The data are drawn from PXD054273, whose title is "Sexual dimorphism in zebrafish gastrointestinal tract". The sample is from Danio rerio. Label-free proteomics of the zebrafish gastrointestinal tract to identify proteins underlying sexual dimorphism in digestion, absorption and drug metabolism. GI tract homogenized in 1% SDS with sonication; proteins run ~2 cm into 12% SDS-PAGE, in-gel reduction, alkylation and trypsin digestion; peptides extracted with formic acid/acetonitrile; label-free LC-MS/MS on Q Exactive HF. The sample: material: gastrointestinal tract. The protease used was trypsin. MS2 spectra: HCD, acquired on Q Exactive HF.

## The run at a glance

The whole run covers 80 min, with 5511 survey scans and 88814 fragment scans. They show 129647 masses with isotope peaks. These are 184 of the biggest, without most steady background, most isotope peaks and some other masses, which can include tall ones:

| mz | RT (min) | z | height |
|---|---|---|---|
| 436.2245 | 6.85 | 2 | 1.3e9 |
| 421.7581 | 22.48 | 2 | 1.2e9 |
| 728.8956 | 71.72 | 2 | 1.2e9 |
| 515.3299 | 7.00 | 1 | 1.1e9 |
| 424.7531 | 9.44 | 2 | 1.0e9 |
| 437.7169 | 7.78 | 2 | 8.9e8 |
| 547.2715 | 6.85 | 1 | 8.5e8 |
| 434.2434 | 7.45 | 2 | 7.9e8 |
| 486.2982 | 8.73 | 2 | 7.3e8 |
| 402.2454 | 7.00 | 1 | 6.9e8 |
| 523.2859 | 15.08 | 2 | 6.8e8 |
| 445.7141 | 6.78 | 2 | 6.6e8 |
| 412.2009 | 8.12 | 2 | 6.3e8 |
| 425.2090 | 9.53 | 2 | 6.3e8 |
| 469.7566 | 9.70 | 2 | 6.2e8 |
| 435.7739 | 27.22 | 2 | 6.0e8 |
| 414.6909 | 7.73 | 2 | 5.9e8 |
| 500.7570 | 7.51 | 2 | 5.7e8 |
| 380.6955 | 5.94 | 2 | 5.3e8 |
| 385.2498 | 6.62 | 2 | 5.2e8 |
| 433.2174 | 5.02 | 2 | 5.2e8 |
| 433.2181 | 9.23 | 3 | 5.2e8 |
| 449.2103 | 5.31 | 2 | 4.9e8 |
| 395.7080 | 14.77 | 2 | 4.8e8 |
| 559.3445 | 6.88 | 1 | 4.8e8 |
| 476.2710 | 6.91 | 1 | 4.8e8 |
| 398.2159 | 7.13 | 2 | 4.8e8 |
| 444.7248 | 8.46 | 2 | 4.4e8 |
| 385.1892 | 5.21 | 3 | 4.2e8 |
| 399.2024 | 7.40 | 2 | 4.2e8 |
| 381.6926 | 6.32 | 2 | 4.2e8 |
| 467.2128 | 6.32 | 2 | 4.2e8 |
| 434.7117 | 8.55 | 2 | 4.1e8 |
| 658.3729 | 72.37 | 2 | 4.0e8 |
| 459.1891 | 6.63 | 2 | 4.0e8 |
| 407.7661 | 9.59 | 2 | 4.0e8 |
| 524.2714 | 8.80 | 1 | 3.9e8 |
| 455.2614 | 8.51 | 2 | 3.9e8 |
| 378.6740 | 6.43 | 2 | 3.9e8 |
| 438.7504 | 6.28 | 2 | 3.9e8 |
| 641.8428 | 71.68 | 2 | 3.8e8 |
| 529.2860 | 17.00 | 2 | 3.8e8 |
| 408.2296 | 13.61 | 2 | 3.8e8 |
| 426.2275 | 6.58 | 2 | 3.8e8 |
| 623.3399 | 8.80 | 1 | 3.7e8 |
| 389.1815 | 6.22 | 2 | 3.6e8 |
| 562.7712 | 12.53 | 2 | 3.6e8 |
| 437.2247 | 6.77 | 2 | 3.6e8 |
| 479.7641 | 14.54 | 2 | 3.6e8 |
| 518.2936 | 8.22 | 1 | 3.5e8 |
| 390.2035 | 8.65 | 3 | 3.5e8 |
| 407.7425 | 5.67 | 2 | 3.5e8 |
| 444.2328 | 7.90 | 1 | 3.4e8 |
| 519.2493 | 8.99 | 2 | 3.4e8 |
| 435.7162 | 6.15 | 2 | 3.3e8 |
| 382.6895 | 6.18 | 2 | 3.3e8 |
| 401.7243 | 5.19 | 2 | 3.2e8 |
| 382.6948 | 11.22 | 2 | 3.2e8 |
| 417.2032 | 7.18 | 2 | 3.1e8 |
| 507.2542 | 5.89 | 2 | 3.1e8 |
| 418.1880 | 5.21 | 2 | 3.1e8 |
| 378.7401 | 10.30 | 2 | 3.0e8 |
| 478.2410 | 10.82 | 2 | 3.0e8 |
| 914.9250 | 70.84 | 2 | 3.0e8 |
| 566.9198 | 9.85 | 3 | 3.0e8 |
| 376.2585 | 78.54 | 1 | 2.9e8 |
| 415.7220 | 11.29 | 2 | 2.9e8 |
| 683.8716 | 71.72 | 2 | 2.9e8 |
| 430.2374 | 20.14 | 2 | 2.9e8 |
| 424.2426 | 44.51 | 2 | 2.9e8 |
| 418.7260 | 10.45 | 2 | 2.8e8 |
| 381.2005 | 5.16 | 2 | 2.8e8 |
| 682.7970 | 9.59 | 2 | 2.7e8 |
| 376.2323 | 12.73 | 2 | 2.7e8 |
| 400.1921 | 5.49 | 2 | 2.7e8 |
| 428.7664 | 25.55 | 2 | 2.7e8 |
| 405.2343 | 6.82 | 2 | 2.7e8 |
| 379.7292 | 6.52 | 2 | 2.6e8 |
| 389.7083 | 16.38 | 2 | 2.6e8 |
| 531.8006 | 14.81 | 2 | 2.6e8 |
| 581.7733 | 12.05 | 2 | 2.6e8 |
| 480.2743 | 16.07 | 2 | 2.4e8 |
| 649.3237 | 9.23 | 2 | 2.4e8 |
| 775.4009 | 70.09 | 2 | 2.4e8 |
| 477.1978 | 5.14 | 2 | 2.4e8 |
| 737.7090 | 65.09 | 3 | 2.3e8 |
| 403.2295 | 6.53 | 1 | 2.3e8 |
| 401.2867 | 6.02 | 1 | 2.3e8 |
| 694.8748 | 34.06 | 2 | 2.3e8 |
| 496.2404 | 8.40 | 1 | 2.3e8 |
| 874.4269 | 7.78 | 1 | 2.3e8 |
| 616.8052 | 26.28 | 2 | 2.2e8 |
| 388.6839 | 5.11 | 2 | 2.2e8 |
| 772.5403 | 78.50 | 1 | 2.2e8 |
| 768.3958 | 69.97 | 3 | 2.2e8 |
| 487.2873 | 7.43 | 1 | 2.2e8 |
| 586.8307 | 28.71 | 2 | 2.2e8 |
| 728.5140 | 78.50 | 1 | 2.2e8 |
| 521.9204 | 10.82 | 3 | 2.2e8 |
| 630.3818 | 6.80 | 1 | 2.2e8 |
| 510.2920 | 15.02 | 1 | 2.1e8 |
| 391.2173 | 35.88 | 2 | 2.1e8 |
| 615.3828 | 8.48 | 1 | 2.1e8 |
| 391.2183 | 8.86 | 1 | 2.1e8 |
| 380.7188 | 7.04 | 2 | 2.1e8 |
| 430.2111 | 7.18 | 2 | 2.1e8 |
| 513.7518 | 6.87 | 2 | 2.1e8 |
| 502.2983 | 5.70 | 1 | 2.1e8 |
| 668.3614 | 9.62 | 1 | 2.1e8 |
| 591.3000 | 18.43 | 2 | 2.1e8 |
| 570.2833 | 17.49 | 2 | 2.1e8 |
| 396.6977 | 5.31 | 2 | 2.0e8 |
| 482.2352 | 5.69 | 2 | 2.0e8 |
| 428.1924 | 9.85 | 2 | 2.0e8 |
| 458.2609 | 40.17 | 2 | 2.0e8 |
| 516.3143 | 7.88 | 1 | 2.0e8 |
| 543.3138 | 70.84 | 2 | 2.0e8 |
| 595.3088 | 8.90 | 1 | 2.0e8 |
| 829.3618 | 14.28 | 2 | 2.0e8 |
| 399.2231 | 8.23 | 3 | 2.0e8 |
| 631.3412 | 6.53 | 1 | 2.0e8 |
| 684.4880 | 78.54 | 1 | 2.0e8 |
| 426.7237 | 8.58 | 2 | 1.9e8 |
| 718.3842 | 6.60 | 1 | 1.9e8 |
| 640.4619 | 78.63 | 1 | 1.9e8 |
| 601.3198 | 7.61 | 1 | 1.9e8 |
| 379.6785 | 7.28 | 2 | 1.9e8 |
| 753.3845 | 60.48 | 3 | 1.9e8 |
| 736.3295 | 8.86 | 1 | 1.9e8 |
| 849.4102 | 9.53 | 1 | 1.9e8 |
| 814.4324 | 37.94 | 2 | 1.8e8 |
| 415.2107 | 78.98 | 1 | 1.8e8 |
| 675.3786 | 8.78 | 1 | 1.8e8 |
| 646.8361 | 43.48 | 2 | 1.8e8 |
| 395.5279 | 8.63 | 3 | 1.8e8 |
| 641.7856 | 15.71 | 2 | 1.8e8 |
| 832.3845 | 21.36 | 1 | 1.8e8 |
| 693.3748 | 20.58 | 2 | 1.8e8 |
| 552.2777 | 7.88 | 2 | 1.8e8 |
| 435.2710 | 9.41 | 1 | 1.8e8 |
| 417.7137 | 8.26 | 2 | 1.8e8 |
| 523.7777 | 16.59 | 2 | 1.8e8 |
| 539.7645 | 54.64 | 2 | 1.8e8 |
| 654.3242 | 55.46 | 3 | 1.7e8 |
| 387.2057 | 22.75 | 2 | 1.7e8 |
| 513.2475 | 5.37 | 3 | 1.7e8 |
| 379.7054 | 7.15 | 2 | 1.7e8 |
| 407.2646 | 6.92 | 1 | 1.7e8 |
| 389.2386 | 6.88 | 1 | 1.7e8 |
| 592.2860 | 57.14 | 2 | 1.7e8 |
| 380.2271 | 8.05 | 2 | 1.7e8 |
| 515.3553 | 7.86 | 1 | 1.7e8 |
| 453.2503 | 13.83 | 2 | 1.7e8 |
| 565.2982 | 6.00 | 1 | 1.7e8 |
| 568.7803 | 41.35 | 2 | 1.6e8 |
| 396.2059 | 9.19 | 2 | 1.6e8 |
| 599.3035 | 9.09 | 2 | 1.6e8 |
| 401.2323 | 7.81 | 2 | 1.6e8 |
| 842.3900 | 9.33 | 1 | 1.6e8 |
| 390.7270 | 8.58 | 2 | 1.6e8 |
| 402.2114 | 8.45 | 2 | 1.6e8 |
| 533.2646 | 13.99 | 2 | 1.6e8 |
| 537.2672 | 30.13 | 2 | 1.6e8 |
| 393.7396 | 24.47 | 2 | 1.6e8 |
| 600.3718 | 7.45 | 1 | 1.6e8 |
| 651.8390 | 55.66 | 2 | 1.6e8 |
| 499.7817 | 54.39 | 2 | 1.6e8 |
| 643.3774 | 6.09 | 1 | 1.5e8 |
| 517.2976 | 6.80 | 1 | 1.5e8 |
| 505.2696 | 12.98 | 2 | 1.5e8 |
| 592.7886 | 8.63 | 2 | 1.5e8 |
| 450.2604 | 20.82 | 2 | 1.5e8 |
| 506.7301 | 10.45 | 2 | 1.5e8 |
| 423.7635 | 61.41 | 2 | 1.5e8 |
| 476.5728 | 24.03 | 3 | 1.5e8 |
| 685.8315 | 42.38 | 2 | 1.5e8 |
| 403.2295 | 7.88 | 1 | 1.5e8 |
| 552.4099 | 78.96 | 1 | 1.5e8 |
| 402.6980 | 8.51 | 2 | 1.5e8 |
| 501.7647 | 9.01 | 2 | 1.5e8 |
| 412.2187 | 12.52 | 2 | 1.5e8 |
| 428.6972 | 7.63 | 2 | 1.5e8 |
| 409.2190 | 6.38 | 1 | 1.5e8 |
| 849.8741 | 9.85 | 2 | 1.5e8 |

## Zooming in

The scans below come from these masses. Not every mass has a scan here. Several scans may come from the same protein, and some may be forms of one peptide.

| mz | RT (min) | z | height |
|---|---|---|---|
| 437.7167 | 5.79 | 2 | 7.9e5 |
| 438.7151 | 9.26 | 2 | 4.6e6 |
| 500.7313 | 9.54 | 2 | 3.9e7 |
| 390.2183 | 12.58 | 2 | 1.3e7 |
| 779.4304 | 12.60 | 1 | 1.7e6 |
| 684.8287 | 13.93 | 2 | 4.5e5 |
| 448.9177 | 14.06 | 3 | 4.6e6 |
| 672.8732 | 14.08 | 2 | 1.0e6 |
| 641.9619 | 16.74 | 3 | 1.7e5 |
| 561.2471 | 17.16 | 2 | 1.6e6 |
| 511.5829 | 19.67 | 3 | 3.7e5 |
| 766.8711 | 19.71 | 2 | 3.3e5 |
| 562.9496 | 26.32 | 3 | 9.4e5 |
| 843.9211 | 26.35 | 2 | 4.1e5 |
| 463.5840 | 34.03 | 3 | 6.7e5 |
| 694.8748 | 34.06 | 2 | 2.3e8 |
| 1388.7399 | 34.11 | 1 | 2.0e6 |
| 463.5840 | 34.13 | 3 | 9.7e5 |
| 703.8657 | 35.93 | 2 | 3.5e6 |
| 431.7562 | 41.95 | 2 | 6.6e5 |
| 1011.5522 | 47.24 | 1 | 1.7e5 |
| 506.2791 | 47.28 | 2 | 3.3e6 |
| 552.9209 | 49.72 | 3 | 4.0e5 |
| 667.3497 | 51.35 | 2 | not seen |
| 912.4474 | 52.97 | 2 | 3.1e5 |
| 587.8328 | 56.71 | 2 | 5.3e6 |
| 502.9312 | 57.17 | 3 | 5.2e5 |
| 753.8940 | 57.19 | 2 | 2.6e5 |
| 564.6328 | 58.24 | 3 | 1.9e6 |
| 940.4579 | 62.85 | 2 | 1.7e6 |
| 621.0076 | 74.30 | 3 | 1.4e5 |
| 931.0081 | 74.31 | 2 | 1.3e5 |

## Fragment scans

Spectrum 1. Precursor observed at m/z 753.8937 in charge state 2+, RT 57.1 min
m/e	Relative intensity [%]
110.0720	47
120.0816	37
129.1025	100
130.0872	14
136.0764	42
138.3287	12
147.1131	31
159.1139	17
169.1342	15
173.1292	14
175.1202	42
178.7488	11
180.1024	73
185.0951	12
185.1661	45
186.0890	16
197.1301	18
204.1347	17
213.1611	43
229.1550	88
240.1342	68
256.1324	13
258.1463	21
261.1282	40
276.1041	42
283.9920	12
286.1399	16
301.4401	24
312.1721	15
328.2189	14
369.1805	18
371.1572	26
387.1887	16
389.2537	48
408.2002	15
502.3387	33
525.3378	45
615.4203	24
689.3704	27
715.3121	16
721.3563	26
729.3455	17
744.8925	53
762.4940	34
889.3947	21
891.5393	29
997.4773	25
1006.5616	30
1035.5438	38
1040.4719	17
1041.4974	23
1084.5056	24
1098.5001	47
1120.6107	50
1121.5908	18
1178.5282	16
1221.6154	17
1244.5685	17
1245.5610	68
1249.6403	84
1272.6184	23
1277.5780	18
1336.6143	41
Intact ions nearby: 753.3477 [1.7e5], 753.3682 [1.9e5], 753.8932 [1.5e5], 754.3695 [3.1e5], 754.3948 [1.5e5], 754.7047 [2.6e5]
Annotated peaks:
* 175.12 = y1
* 389.25 = y3
* 502.34 = y4
* 615.42 = y5
* 762.49 = y6
* 891.54 = y7
* 1006.56 = y8
* 1120.61 = y9
* 1249.64 = y10
* 689.37 = y11(2+)
* 258.15 = b2
* 387.19 = b3
* 240.13 = b2-H2O
* 369.18 = b3-H2O
* 744.89 = prec-H2O(2+)
* 120.08 = immonium F
ID: EKENDEFLITLR
Assignment confidence: firm, 99%
Source protein: Si:ch211-288g17.4 (si:ch211-288g17.4, F6NMD4)

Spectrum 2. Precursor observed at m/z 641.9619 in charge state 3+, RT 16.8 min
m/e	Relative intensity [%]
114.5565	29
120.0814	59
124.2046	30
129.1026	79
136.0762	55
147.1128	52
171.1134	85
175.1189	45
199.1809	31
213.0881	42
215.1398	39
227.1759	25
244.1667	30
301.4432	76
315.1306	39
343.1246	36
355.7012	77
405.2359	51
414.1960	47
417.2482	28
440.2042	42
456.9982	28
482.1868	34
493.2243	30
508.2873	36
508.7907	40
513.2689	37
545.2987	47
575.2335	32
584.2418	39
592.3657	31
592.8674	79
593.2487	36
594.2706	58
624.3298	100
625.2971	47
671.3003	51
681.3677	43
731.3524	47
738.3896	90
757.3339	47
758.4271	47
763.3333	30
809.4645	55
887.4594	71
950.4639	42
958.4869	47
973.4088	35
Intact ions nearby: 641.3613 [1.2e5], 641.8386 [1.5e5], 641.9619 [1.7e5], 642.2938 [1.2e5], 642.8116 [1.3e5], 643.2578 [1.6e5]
Annotated peaks:
* 175.12 = y1
* 493.22 = y4
* 594.27 = y5
* 757.33 = y6
* 973.41 = y8
* 593.25 = y10(2+)
* 681.37 = b7
* 738.39 = b8
* 950.46 = b10
* 584.24 = y10-H2O(2+)
* 136.08 = immonium Y
ID: RVPEAAGGPDTDYTNM[Oxidation]GR with an M+1 precursor
Assignment confidence: good, 90%
Source protein: Meprin A subunit (mep1bb, E7FDT4)

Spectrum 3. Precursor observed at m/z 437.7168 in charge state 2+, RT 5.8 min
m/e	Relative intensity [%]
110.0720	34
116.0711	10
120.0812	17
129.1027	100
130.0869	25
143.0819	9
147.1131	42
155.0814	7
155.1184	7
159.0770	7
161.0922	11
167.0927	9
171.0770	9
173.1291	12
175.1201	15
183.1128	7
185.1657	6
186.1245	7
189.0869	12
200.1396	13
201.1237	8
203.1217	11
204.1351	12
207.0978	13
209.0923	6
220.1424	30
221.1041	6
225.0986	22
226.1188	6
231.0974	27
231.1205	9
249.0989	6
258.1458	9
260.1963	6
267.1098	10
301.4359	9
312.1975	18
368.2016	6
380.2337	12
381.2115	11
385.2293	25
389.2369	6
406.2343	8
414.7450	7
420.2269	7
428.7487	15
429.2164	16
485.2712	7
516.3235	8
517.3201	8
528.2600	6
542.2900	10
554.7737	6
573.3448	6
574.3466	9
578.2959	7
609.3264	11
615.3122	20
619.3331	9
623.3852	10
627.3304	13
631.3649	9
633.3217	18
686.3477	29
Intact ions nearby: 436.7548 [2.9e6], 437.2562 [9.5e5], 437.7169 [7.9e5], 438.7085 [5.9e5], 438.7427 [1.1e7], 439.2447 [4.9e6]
Annotated peaks:
* 147.11 = y1
* 615.31 = y7
* 686.35 = y8
* 189.09 = b2
* 129.10 = y1-H2O
* 130.09 = y1-NH3
* 200.14 = y2-H2O
* 201.12 = y2-NH3
* 258.15 = y3-NH3
* 171.08 = b2-H2O
* 161.09 = a2
ID: STAGGPEGAK
Assignment confidence: fair, 65%
Not ruled out: another sequence or form (speculative, 35%)
Source protein: Meprin A subunit (mep1bb, E7FDT4), if the peptide is right

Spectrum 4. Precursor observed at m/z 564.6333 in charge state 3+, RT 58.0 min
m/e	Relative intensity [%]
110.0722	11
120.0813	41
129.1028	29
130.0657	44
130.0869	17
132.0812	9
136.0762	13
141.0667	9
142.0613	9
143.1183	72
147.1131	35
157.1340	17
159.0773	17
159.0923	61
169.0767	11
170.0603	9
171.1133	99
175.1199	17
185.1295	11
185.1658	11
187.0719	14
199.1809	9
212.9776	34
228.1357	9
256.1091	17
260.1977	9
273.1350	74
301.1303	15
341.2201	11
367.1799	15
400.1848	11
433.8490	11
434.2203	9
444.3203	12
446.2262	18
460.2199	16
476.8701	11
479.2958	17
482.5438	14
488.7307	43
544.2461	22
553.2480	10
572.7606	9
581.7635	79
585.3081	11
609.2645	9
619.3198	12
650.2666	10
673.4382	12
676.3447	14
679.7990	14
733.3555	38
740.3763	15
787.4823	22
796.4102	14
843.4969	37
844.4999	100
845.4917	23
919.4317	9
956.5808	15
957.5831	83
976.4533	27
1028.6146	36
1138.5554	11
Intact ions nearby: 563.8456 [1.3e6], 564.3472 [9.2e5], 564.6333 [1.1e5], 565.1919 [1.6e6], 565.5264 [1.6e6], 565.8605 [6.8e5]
Annotated peaks:
* 175.12 = y1
* 796.41 = y6
* 1138.56 = y9
* 619.32 = y10(2+)
* 171.11 = b2
* 228.14 = b3
* 143.12 = a2
* 110.07 = immonium H
ID: VAGNIVNDINEHLQR
Assignment confidence: good, 85%
Not ruled out: another sequence or form (speculative, 15%)
Source protein: Si:ch211-288g17.4 (si:ch211-288g17.4, F6NMD4)

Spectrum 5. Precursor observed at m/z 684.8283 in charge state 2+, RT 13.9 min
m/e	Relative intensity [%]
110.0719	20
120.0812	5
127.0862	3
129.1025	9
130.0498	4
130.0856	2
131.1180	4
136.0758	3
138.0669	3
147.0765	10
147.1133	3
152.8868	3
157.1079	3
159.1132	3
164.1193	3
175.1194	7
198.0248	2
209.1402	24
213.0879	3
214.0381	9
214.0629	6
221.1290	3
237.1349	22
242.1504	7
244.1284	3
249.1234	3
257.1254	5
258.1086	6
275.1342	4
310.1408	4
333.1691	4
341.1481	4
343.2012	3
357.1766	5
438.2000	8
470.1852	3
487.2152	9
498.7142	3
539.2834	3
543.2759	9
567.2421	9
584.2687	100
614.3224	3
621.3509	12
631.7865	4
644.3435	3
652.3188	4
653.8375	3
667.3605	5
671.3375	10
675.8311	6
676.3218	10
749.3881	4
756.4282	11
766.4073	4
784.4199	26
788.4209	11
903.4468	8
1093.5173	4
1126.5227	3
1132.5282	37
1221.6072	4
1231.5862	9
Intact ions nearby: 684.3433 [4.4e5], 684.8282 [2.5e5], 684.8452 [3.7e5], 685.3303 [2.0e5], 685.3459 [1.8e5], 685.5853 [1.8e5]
Annotated peaks:
* 175.12 = y1
* 788.42 = y7
* 903.45 = y8
* 1132.53 = y10
* 1231.59 = y11
* 237.13 = b2
* 157.11 = y1-H2O
* 333.17 = b3-H2O
* 209.14 = a2
* 675.83 = prec-H2O(2+)
* 676.32 = prec-NH3(2+)
* 110.07 = immonium H
ID: HVNDDGLEQSVR
Assignment confidence: good, 90%
Source protein: Si:ch211-288g17.4 (si:ch211-288g17.4, F6NMD4)

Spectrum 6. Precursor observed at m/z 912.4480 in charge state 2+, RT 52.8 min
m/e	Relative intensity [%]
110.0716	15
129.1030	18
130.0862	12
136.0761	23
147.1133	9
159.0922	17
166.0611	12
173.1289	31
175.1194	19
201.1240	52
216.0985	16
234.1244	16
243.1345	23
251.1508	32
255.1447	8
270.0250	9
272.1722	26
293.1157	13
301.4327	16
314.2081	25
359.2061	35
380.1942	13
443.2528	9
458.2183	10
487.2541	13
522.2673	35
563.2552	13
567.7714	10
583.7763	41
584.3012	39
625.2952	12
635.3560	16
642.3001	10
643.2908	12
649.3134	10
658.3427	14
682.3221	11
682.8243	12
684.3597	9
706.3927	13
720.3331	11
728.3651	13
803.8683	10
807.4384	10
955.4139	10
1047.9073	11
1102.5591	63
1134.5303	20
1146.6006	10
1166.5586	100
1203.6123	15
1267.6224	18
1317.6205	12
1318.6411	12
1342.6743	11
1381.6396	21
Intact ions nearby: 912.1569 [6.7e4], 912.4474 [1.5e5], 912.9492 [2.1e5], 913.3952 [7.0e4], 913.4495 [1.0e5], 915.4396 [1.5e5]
Annotated peaks:
* 175.12 = y1
* 272.17 = y2
* 359.21 = y3
* 522.27 = y4
* 635.36 = y5
* 706.39 = y6
* 807.44 = y7
* 1166.56 = y10
* 583.78 = y10(2+)
* 1267.62 = y11
* 1381.64 = y12
* 201.12 = b2
* 314.21 = b3
* 443.25 = b4
* 658.34 = b6
* 255.14 = y2-NH3
* 1102.56 = y10-CH4SO
* 1203.61 = y11-CH4SO
* 625.30 = y11-H2O(2+)
* 682.32 = y12-H2O(2+)
* 682.82 = y12-NH3(2+)
* 803.87 = y14-NH3(2+)
* 173.13 = a2
* 216.10 = internal-NT
* 243.13 = internal-LE
* 136.08 = immonium Y
ID: SILENTPM[Oxidation]DTAIYSPR
Assignment confidence: firm, 99%
Source protein: Meprin A subunit (mep1bb, E7FDT4)

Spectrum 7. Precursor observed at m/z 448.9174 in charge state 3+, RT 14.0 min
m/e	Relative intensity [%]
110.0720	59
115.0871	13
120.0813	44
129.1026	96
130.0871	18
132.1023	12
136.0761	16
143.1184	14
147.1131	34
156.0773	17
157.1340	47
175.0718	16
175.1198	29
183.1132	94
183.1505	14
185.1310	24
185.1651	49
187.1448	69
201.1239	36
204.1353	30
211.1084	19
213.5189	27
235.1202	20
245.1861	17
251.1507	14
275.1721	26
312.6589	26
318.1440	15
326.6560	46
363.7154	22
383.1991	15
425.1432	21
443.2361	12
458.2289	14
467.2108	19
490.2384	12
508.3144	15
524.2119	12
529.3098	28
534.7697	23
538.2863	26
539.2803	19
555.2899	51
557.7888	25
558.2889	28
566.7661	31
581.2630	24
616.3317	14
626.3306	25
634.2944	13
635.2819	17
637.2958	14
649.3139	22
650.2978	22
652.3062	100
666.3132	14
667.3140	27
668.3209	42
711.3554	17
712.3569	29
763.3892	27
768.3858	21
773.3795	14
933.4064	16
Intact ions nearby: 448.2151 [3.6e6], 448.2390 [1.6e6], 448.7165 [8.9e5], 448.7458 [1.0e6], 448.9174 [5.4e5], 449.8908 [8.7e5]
Annotated peaks:
* 175.12 = y1
* 555.29 = y5
* 626.33 = y6
* 763.39 = y7
* 616.33 = y11(2+)
* 557.79 = y10-H2O(2+)
* 558.29 = y10-NH3(2+)
* 185.17 = a2
* 443.24 = prec-NH3(3+)
* 110.07 = immonium H
ID: LVQQIHAPPGER
Assignment confidence: firm, 99%
Source protein: Meprin A subunit (mep1bb, E7FDT4)

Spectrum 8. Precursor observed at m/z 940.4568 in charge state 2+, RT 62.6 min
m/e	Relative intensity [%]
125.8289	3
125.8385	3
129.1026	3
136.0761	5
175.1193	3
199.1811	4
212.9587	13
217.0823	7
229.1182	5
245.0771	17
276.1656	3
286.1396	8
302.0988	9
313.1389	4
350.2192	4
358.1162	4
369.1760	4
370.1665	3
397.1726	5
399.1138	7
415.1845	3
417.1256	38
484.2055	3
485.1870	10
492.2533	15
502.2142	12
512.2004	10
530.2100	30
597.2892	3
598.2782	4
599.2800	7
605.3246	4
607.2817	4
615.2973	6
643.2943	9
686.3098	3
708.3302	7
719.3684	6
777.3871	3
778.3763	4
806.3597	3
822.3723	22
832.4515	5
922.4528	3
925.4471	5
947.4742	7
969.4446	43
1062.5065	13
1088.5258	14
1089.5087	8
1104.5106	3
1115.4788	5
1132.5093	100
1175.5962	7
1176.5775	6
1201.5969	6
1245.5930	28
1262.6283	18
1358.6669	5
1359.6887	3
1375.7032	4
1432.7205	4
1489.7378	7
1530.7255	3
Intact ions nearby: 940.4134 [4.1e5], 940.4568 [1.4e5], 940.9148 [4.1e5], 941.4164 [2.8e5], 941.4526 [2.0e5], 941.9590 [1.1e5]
Annotated peaks:
* 175.12 = y1
* 276.17 = y2
* 605.32 = y5
* 719.37 = y6
* 832.45 = y7
* 947.47 = y8
* 1062.51 = y9
* 1175.60 = y10
* 1262.63 = y11
* 1375.70 = y12
* 1432.72 = y13
* 1489.74 = y14
* 1245.59 = y11-NH3
* 1358.67 = y12-NH3
* 599.28 = b8-H2O
* 686.31 = b9-H2O
ID: GTGSSGGLSIDDINLSETR with an M+1 precursor
Assignment confidence: firm, 99%
Source protein: Meprin A subunit (mep1bb, E7FDT4)

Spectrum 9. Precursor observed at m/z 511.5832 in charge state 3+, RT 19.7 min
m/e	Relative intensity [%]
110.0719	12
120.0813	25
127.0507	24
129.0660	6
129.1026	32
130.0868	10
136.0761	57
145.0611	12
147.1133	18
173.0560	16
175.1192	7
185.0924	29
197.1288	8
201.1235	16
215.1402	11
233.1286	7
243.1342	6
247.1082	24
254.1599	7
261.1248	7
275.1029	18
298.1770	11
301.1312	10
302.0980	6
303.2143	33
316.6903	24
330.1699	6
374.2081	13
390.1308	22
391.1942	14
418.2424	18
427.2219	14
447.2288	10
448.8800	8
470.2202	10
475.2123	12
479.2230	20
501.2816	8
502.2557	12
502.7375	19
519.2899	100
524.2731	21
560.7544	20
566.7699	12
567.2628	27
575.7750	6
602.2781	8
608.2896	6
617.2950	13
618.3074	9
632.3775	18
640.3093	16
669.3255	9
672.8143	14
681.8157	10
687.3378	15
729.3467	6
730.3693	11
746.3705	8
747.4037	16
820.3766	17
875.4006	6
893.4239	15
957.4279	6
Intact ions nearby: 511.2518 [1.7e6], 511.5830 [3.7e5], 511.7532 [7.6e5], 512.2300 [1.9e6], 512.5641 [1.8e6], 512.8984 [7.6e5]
Annotated peaks:
* 147.11 = y1
* 618.31 = y5
* 746.37 = y6
* 893.42 = y7
* 447.23 = y7(2+)
* 575.78 = y9(2+)
* 254.16 = b2
* 640.31 = b5
* 129.10 = y1-H2O
* 130.09 = y1-NH3
* 729.35 = y6-NH3
* 502.74 = y8-H2O(2+)
* 566.77 = y9-H2O(2+)
* 567.26 = y9-NH3(2+)
* 120.08 = immonium F
ID: RPEQEFQDLNEK
Assignment confidence: firm, 99%
Source protein: Programmed cell death protein 10-B (pdcd10b, Q6NWL1)

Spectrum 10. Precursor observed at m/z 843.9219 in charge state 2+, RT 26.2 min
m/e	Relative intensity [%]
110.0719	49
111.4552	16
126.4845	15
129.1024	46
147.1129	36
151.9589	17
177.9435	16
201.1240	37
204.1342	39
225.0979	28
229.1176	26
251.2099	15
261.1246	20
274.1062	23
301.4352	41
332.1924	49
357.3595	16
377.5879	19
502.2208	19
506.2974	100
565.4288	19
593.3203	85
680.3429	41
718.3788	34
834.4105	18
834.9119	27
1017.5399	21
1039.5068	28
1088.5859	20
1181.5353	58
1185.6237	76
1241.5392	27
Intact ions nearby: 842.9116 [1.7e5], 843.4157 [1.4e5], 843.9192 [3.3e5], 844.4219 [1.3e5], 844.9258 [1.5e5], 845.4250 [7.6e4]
Annotated peaks:
* 147.11 = y1
* 506.30 = y4
* 718.38 = y6
* 1017.54 = y9
* 1088.59 = y10
* 1185.62 = y11
* 593.32 = y11(2+)
* 229.12 = b2
* 502.22 = b5
* 1181.54 = b12
* 129.10 = y1-H2O
* 201.12 = a2
* 834.91 = prec-H2O(2+)
* 261.12 = internal-PY
* 274.11 = internal-TGD
ID: DLTGDPAGNKPDPYVK
Assignment confidence: good, 90%
Source protein: Novel protein (si:ch211-240l19.6, Q5RI59)

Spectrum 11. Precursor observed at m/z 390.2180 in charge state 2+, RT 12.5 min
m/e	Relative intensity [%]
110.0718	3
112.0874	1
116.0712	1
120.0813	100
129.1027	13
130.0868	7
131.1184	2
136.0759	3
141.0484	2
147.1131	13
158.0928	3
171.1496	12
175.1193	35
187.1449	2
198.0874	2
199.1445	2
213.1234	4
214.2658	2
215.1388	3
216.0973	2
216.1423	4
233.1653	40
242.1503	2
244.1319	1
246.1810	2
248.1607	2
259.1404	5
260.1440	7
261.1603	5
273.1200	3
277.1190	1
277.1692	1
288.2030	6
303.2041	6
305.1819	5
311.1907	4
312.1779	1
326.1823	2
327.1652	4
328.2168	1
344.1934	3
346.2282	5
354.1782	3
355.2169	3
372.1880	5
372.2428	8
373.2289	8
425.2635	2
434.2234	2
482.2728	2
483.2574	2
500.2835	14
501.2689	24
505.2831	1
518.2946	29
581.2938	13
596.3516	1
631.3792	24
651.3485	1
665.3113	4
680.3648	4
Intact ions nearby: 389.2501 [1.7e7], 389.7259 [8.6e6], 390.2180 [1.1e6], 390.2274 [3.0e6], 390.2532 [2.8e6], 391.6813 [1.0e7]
Annotated peaks:
* 147.11 = y1
* 248.16 = y2
* 305.18 = y3
* 434.22 = y4
* 581.29 = y5
* 680.36 = y6
* 199.14 = b2
* 129.10 = y1-H2O
* 130.09 = y1-NH3
* 171.15 = a2
* 120.08 = immonium F
ID: VVFEGTK
Assignment confidence: firm, 99%
Source protein: Meprin A subunit (mep1bb, E7FDT4)

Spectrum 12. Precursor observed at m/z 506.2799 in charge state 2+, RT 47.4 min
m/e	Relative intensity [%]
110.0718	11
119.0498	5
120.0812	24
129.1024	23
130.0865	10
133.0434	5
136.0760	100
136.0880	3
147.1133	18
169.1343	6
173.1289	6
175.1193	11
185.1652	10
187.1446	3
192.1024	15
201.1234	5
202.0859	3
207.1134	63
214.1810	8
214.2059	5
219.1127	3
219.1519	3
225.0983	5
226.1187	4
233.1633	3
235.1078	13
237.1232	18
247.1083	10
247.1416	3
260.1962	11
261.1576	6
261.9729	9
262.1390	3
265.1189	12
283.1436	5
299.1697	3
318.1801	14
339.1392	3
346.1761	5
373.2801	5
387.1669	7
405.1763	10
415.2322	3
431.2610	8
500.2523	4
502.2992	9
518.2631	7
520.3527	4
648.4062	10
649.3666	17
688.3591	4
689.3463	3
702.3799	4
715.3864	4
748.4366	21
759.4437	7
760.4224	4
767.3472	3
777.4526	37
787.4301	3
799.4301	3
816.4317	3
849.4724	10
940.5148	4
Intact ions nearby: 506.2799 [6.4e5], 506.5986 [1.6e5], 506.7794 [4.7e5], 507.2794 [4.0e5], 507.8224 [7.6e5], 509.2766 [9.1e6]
Annotated peaks:
* 147.11 = y1
* 260.20 = y2
* 373.28 = y3
* 520.35 = y4
* 648.41 = y5
* 777.45 = y6
* 940.51 = y7
* 235.11 = b2
* 129.10 = y1-H2O
* 130.09 = y1-NH3
* 759.44 = y6-H2O
* 760.42 = y6-NH3
* 207.11 = a2
* 233.16 = internal-FI-CO
* 261.16 = internal-FI
* 387.17 = internal-EQF-H2O
* 405.18 = internal-EQF
* 502.30 = internal-QFII
* 518.26 = internal-EQFI
* 120.08 = immonium F
* 136.08 = immonium Y
ID: AYEQFIIK
Assignment confidence: firm, 99%
Source protein: Si:ch211-288g17.4 (si:ch211-288g17.4, F6NMD4)

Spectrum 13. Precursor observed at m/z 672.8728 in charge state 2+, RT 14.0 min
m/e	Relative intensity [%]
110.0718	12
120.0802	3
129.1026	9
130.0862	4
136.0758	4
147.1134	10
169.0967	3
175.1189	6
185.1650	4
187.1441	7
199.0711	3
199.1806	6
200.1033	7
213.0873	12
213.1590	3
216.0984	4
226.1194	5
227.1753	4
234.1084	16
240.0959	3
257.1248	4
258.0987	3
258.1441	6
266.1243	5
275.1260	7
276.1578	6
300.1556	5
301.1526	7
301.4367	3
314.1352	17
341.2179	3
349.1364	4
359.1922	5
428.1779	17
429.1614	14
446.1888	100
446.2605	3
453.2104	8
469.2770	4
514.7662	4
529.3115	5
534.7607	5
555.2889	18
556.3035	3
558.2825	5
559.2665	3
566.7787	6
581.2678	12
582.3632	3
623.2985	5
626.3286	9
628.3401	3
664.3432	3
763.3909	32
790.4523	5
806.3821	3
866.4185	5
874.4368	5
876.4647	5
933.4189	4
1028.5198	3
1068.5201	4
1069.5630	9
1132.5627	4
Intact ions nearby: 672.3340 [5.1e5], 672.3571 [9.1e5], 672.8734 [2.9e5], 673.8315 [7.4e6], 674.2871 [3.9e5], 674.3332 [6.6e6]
Same neutral mass as scan 7, at another charge and at about the same time. Shared peaks include that scan's y1, y5, y6 and y7.
Annotated peaks:
* 175.12 = y1
* 555.29 = y5
* 626.33 = y6
* 763.39 = y7
* 876.46 = y8
* 213.16 = b2
* 341.22 = b3
* 469.28 = b4
* 582.36 = b5
* 790.45 = b7
* 558.28 = y10-NH3(2+)
* 185.17 = a2
* 110.07 = immonium H
ID: LVQQIHAPPGER
Assignment confidence: firm, 99%
Source protein: Meprin A subunit (mep1bb, E7FDT4)

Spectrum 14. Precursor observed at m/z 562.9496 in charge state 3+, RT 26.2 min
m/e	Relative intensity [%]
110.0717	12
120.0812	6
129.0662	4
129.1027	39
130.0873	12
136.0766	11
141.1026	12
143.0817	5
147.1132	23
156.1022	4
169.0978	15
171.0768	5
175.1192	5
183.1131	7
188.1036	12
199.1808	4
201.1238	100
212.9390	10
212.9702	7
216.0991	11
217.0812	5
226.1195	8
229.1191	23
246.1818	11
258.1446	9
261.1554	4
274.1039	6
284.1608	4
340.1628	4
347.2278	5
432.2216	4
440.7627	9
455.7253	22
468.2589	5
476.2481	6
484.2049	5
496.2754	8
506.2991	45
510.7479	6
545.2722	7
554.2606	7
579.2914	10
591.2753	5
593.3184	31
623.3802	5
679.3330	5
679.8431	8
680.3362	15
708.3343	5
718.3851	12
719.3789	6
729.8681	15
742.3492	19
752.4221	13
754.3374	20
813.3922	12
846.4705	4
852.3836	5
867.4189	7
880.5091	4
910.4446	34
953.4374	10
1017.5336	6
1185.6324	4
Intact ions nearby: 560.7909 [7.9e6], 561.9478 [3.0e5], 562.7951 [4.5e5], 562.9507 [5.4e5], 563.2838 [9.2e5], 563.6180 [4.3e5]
The same neutral mass as scan 10, in a different charge state and at about the same time. The peaks in common include that scan's b2, y1, y4, y6, y9, y11 and y11(2+).
Annotated peaks:
* 147.11 = y1
* 246.18 = y2
* 506.30 = y4
* 718.39 = y6
* 846.47 = y7
* 1017.53 = y9
* 1185.63 = y11
* 593.32 = y11(2+)
* 729.87 = y14(2+)
* 229.12 = b2
* 591.28 = b12(2+)
* 129.10 = y1-H2O
* 130.09 = y1-NH3
* 484.20 = b5-H2O
* 201.12 = a2
* 129.07 = internal-AG
* 141.10 = internal-PA-CO
* 169.10 = internal-PA
* 226.12 = internal-PAG
* 274.10 = internal-TGD
* 340.16 = internal-PAGN
* 468.26 = internal-PAGNK
* 136.08 = immonium Y
ID: DLTGDPAGNKPDPYVK
Assignment confidence: firm, 99%
Source protein: Novel protein (si:ch211-240l19.6, Q5RI59)

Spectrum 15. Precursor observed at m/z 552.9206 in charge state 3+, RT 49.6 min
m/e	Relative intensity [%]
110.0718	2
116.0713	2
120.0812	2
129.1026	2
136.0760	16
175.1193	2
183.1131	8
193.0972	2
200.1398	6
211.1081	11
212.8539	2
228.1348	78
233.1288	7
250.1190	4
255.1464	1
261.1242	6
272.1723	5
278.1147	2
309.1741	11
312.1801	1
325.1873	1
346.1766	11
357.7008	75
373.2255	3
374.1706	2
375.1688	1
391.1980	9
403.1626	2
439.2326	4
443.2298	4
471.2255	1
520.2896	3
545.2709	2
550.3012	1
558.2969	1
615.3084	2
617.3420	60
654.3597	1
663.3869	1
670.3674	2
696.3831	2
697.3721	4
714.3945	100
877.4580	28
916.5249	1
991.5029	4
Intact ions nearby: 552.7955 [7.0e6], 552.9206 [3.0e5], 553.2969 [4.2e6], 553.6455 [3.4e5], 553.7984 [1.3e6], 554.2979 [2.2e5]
Annotated peaks:
* 558.30 = y6
* 615.31 = y7
* 129.10 = y1-H2O
* 200.14 = y2-H2O
* 193.10 = a2
* 110.07 = immonium H
* 120.08 = immonium F
* 136.08 = immonium Y
ID: GYFMHFSTAGGPEGAK
Assignment confidence: tentative, 60%
Not ruled out: another sequence or form (tentative, 40%)
Source protein: Meprin A subunit (mep1bb, E7FDT4), if the peptide is right
Probably mixed in: LNYPPFTPR, charge 2, m/z 552.80; its peaks: y1 175.12, b2 228.13, y2 272.17, b3 391.20, y4 520.29, y5 617.34, y6 714.39, y7 877.46, y8 991.50

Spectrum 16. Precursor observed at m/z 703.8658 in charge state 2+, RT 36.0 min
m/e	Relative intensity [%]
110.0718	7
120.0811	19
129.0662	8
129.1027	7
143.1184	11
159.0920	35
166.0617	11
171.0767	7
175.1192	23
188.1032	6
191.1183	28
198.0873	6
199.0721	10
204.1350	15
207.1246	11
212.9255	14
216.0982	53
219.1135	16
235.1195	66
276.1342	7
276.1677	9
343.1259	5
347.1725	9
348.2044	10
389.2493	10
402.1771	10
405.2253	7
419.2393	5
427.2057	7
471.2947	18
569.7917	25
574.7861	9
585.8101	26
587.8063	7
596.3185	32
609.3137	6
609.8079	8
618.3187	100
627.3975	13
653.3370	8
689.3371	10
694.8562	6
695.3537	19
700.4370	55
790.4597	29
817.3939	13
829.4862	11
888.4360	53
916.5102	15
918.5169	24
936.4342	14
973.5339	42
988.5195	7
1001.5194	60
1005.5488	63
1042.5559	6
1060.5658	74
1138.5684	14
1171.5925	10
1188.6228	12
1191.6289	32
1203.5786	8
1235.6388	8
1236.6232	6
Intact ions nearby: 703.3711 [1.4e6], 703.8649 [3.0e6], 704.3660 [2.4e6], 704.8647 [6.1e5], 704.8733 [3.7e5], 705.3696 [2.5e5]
Annotated peaks:
* 175.12 = y1
* 276.17 = y2
* 389.25 = y3
* 700.44 = y6
* 829.49 = y7
* 916.51 = y8
* 973.53 = y9
* 1060.57 = y10
* 1188.62 = y11
* 219.11 = b2
* 347.17 = b3
* 1042.56 = y10-H2O
* 1171.59 = y11-NH3
* 585.81 = y11-H2O(2+)
* 191.12 = a2
* 695.35 = prec-NH3(2+)
* 120.08 = immonium F
ID: AFQSGSEPTIITR
Assignment confidence: firm, 99%
Source protein: Meprin A subunit (mep1bb, E7FDT4)

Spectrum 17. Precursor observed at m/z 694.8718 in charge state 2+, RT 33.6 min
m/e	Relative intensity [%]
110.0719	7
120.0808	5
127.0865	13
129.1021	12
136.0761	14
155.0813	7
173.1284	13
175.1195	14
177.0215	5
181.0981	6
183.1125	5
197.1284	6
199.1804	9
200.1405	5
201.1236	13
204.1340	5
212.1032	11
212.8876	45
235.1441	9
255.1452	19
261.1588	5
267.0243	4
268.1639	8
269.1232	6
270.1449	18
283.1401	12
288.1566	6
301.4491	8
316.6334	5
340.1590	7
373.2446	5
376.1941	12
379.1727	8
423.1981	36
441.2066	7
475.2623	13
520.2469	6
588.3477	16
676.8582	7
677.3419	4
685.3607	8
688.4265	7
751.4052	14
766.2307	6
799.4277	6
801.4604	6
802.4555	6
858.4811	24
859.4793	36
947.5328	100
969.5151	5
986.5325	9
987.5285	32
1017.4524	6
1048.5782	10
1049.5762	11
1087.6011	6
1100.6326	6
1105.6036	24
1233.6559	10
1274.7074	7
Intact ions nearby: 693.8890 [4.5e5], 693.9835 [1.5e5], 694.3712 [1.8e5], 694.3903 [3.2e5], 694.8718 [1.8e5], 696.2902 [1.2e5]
Annotated peaks:
* 175.12 = y1
* 475.26 = y4
* 588.35 = y5
* 751.41 = y6
* 947.53 = y8
* 1048.58 = y9
* 1105.60 = y10
* 1233.66 = y12
* 155.08 = b2
* 212.10 = b3
* 283.14 = b4
* 340.16 = b5
* 441.21 = b6
* 1087.60 = y10-H2O
* 423.20 = b6-H2O
* 520.25 = b7-H2O
* 127.09 = a2
* 255.15 = a4
* 685.36 = prec-H2O(2+)
* 197.13 = internal-PV
* 136.08 = immonium Y
* 1049.58 = y9+i
ID: GPGAGTPVYLTQAR with an M+1 precursor
Assignment confidence: firm, 99%
Source protein: Meprin A subunit (mep1bb, E7FDT4)

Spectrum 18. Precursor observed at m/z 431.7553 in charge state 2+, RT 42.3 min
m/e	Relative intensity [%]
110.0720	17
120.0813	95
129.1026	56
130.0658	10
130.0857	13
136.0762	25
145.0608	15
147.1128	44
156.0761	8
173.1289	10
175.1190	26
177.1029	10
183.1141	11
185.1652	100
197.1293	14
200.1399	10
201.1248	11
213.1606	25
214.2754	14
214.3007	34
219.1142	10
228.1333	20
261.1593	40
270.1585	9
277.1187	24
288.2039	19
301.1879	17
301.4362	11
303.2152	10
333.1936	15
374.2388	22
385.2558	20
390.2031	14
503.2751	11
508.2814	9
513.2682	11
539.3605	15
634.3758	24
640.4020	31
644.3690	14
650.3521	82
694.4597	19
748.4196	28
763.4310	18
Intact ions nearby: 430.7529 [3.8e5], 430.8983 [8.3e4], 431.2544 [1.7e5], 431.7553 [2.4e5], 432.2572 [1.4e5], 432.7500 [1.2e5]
Annotated peaks:
* 147.11 = y1
* 261.16 = y2
* 374.24 = y3
* 503.28 = y4
* 650.35 = y5
* 763.43 = y6
* 213.16 = b2
* 129.10 = y1-H2O
* 130.09 = y1-NH3
* 185.17 = a2
* 200.14 = internal-IN-CO
* 228.13 = internal-IN
* 277.12 = internal-FE
* 390.20 = internal-LFE
* 120.08 = immonium F
ID: VLFEINK
Assignment confidence: firm, 99%
Source protein: Si:ch211-288g17.4 (si:ch211-288g17.4, F6NMD4)

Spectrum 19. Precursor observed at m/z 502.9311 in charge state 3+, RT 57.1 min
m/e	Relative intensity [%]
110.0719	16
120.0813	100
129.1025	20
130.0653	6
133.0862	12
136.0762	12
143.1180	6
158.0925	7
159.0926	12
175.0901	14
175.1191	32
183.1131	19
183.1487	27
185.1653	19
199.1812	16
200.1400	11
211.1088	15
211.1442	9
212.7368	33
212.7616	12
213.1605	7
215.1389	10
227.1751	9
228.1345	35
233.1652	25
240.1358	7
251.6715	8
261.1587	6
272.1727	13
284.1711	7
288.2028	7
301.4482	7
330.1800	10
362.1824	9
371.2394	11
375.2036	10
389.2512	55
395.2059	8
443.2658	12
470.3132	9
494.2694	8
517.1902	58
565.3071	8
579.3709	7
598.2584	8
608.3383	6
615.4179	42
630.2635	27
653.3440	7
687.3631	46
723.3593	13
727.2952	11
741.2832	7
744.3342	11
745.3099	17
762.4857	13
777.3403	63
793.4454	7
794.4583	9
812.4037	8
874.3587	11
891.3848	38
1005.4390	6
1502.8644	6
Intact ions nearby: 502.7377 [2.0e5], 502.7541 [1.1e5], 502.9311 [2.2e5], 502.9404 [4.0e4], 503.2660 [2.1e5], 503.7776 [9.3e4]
The same neutral mass as scan 1, at another charge and at about the same time. The peaks in common include scan 1's y1, y3, y5 and y6.
Annotated peaks:
* 175.12 = y1
* 288.20 = y2
* 389.25 = y3
* 251.67 = y4(2+)
* 615.42 = y5
* 762.49 = y6
* 158.09 = y1-NH3
* 371.24 = y3-H2O
* 240.14 = b2-H2O
* 727.30 = b6-H2O
* 874.36 = b7-H2O
* 120.08 = immonium F
ID: EKENDEFLITLR
Assignment confidence: firm, 99%
Source protein: Si:ch211-288g17.4 (si:ch211-288g17.4, F6NMD4)

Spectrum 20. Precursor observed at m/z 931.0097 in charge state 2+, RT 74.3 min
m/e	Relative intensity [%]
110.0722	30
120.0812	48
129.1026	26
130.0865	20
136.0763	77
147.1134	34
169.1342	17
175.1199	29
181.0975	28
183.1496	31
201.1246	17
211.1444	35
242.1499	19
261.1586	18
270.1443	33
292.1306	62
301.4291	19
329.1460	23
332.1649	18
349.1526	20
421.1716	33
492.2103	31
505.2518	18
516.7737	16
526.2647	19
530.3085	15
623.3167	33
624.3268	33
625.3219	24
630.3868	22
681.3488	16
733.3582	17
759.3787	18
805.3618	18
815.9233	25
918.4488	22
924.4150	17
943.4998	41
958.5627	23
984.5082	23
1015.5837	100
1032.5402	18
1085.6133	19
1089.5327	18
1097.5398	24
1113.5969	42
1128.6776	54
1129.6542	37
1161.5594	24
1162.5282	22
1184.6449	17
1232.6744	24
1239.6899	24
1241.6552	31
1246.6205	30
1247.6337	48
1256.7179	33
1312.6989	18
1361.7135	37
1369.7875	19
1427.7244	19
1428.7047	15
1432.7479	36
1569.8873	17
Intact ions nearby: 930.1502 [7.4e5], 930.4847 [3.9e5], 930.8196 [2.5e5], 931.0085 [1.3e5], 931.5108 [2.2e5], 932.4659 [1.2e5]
Annotated peaks:
* 147.11 = y1
* 630.39 = y5
* 958.56 = y8
* 1015.58 = y9
* 1128.68 = y10
* 1256.72 = y11
* 1369.79 = y12
* 1569.89 = y14
* 292.13 = b2
* 421.17 = b3
* 492.21 = b4
* 733.36 = b6
* 129.10 = y1-H2O
* 130.09 = y1-NH3
* 1239.69 = y11-NH3
* 329.15 = internal-QEA
* 136.08 = immonium Y
ID: YQEALQLGSQLLQELK
Assignment confidence: firm, 99%
Source protein: 26S proteasome non-ATPase regulatory subunit 11A (psmd11a, F6P3G4)

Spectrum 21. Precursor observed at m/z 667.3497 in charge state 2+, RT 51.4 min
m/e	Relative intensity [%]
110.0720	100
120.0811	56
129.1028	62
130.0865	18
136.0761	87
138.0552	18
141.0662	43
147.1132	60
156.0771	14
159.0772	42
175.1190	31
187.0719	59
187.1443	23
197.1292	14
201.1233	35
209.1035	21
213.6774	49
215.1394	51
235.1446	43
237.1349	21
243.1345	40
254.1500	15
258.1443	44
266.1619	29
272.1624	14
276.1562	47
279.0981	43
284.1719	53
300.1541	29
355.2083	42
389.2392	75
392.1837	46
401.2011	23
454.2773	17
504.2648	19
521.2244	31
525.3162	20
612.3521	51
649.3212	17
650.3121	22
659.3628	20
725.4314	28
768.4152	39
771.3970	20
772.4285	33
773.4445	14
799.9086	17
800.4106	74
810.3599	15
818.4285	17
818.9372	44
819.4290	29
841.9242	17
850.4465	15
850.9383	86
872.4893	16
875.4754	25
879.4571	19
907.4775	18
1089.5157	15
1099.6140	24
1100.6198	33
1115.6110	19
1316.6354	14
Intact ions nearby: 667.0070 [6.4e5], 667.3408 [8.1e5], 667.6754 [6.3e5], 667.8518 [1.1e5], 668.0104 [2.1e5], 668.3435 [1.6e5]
Annotated peaks: no ion series assigned
ID: unidentified
Some peaks fit a peptide that may have been co-isolated: ADLTGM[Oxidation]TGHGGLFLSAVAHK, charge 3, m/z 667.01; its peaks: y1 147.11, b2 187.07, y2 284.17, b3 300.15, y3 355.21, b4 401.20, y4 454.28, y5 525.32, y7 725.43

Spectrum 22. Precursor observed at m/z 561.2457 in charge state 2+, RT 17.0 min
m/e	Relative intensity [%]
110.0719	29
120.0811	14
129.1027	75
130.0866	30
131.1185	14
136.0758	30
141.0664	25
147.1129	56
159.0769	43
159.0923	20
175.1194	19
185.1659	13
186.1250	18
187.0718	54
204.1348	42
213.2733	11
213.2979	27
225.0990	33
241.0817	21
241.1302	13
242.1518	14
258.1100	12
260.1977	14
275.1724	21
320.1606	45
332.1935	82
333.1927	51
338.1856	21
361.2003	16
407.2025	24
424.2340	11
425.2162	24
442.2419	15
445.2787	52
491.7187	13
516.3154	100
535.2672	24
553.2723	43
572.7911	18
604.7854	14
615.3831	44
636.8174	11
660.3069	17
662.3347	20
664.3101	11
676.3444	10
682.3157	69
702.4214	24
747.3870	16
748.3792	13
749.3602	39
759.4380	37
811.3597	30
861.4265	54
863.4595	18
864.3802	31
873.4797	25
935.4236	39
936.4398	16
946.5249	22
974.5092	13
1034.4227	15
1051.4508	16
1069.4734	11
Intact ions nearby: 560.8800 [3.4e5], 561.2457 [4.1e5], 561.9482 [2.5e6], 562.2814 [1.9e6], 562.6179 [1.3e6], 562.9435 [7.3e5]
Annotated peaks:
* 175.12 = y1
* 361.20 = y2
* 662.33 = y5
* 749.36 = y6
* 864.38 = y7
* 935.42 = y8
* 187.07 = b2
* 258.11 = b3
* 159.08 = a2
* 159.09 = immonium W
ID: GEADSTAEWR
Assignment confidence: firm, 99%
Source protein: Meprin A subunit (mep1bb, E7FDT4)
Probably mixed in: HSLSQEENGSVAIGAGK, charge 3, m/z 561.95; its peaks: y1 147.11, y2 204.13, b2 225.10, y3 275.17, y4 332.19, b3 338.19, b4 425.22, y5 445.28, y6 516.32, b5 553.27, y7 615.38, b6 682.32, y8 702.42, y9 759.44, b7 811.36, y10 873.48

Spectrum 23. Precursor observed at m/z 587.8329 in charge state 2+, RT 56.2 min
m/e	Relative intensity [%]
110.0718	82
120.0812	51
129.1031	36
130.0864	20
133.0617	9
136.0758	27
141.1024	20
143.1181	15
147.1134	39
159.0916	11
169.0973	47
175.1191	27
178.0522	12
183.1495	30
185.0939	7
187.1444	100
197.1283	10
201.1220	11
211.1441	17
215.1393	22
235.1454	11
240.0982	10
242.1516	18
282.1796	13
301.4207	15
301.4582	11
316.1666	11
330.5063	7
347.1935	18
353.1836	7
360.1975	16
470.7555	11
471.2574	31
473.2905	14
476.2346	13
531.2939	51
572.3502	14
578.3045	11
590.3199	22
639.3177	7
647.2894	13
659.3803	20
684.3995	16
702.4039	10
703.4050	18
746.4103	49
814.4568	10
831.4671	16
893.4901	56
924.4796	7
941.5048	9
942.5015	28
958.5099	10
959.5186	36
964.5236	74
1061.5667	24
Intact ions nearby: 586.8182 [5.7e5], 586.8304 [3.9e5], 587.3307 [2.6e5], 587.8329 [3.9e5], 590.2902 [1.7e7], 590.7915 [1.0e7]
Annotated peaks:
* 175.12 = y1
* 360.20 = y3
* 473.29 = y4
* 572.35 = y5
* 659.38 = y6
* 746.41 = y7
* 893.49 = y8
* 964.52 = y9
* 1061.57 = y10
* 531.29 = y10(2+)
* 211.14 = b2
* 282.18 = b3
* 183.15 = a2
* 316.17 = internal-PAF
* 120.08 = immonium F
ID: IPAFSSVIGQR
Assignment confidence: firm, 99%
Source protein: Meprin A subunit (mep1bb, E7FDT4)
Probably mixed in: TLQQILEAEK, charge 2, m/z 586.83; its peaks: y1 147.11, b2 215.14, y3 347.19, b4 471.26, y4 476.23, y6 702.40

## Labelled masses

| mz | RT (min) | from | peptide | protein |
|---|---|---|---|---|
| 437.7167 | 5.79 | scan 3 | STAGGPEGAK (uncertain) | mep1bb, if the peptide is right |
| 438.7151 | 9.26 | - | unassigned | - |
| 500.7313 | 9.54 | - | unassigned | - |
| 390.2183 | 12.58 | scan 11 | VVFEGTK | mep1bb |
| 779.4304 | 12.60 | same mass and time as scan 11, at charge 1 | VVFEGTK | mep1bb |
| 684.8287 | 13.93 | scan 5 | HVNDDGLEQSVR | si:ch211-288g17.4 |
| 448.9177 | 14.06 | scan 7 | LVQQIHAPPGER | mep1bb |
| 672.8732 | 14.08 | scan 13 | LVQQIHAPPGER | mep1bb |
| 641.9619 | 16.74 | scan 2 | RVPEAAGGPDTDYTNM[Oxidation]GR with an M+1 precursor | mep1bb |
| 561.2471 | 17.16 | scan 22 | GEADSTAEWR | mep1bb |
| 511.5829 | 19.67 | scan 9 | RPEQEFQDLNEK | pdcd10b |
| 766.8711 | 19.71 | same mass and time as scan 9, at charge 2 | RPEQEFQDLNEK | pdcd10b |
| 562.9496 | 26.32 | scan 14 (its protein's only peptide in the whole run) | DLTGDPAGNKPDPYVK | si:ch211-240l19.6 (rests on one peptide) |
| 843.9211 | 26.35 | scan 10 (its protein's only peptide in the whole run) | DLTGDPAGNKPDPYVK | si:ch211-240l19.6 (rests on one peptide) |
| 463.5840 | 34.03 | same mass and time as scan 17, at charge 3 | GPGAGTPVYLTQAR with an M+1 precursor | mep1bb |
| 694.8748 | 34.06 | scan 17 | GPGAGTPVYLTQAR with an M+1 precursor | mep1bb |
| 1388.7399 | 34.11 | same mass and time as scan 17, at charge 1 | GPGAGTPVYLTQAR with an M+1 precursor | mep1bb |
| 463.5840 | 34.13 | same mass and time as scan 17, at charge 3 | GPGAGTPVYLTQAR with an M+1 precursor | mep1bb |
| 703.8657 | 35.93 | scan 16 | AFQSGSEPTIITR | mep1bb |
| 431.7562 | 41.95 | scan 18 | VLFEINK | si:ch211-288g17.4 |
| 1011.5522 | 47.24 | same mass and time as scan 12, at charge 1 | AYEQFIIK | si:ch211-288g17.4 |
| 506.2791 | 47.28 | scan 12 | AYEQFIIK | si:ch211-288g17.4 |
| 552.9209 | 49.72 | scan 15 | GYFMHFSTAGGPEGAK (uncertain) | mep1bb, if the peptide is right |
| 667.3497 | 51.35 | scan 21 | unassigned | - |
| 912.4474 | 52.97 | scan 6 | SILENTPM[Oxidation]DTAIYSPR | mep1bb |
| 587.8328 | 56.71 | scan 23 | IPAFSSVIGQR | mep1bb |
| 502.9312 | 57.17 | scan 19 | EKENDEFLITLR | si:ch211-288g17.4 |
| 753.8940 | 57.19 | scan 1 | EKENDEFLITLR | si:ch211-288g17.4 |
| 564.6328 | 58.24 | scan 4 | VAGNIVNDINEHLQR | si:ch211-288g17.4 |
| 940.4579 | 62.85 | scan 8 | GTGSSGGLSIDDINLSETR with an M+1 precursor | mep1bb |
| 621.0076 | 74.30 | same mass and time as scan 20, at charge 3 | YQEALQLGSQLLQELK | psmd11a |
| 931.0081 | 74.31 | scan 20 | YQEALQLGSQLLQELK | psmd11a |

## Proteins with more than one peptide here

- Scans 1, 4, 5, 12, 18 and 19: 5 peptides of Si:ch211-288g17.4 (si:ch211-288g17.4, F6NMD4). These scans cover residues 185-199, 203-210, 220-231 and 426-444 of its 529 residues.
- Scans 2, 6, 7, 8, 11, 13, 16, 17, 22 and 23: 9 peptides of Meprin A subunit (mep1bb, E7FDT4). These scans cover residues 227-250, 291-318, 387-398, 414-439, 452-467 and 576-589 of its 774 residues. Scans 3 and 15 may belong here too.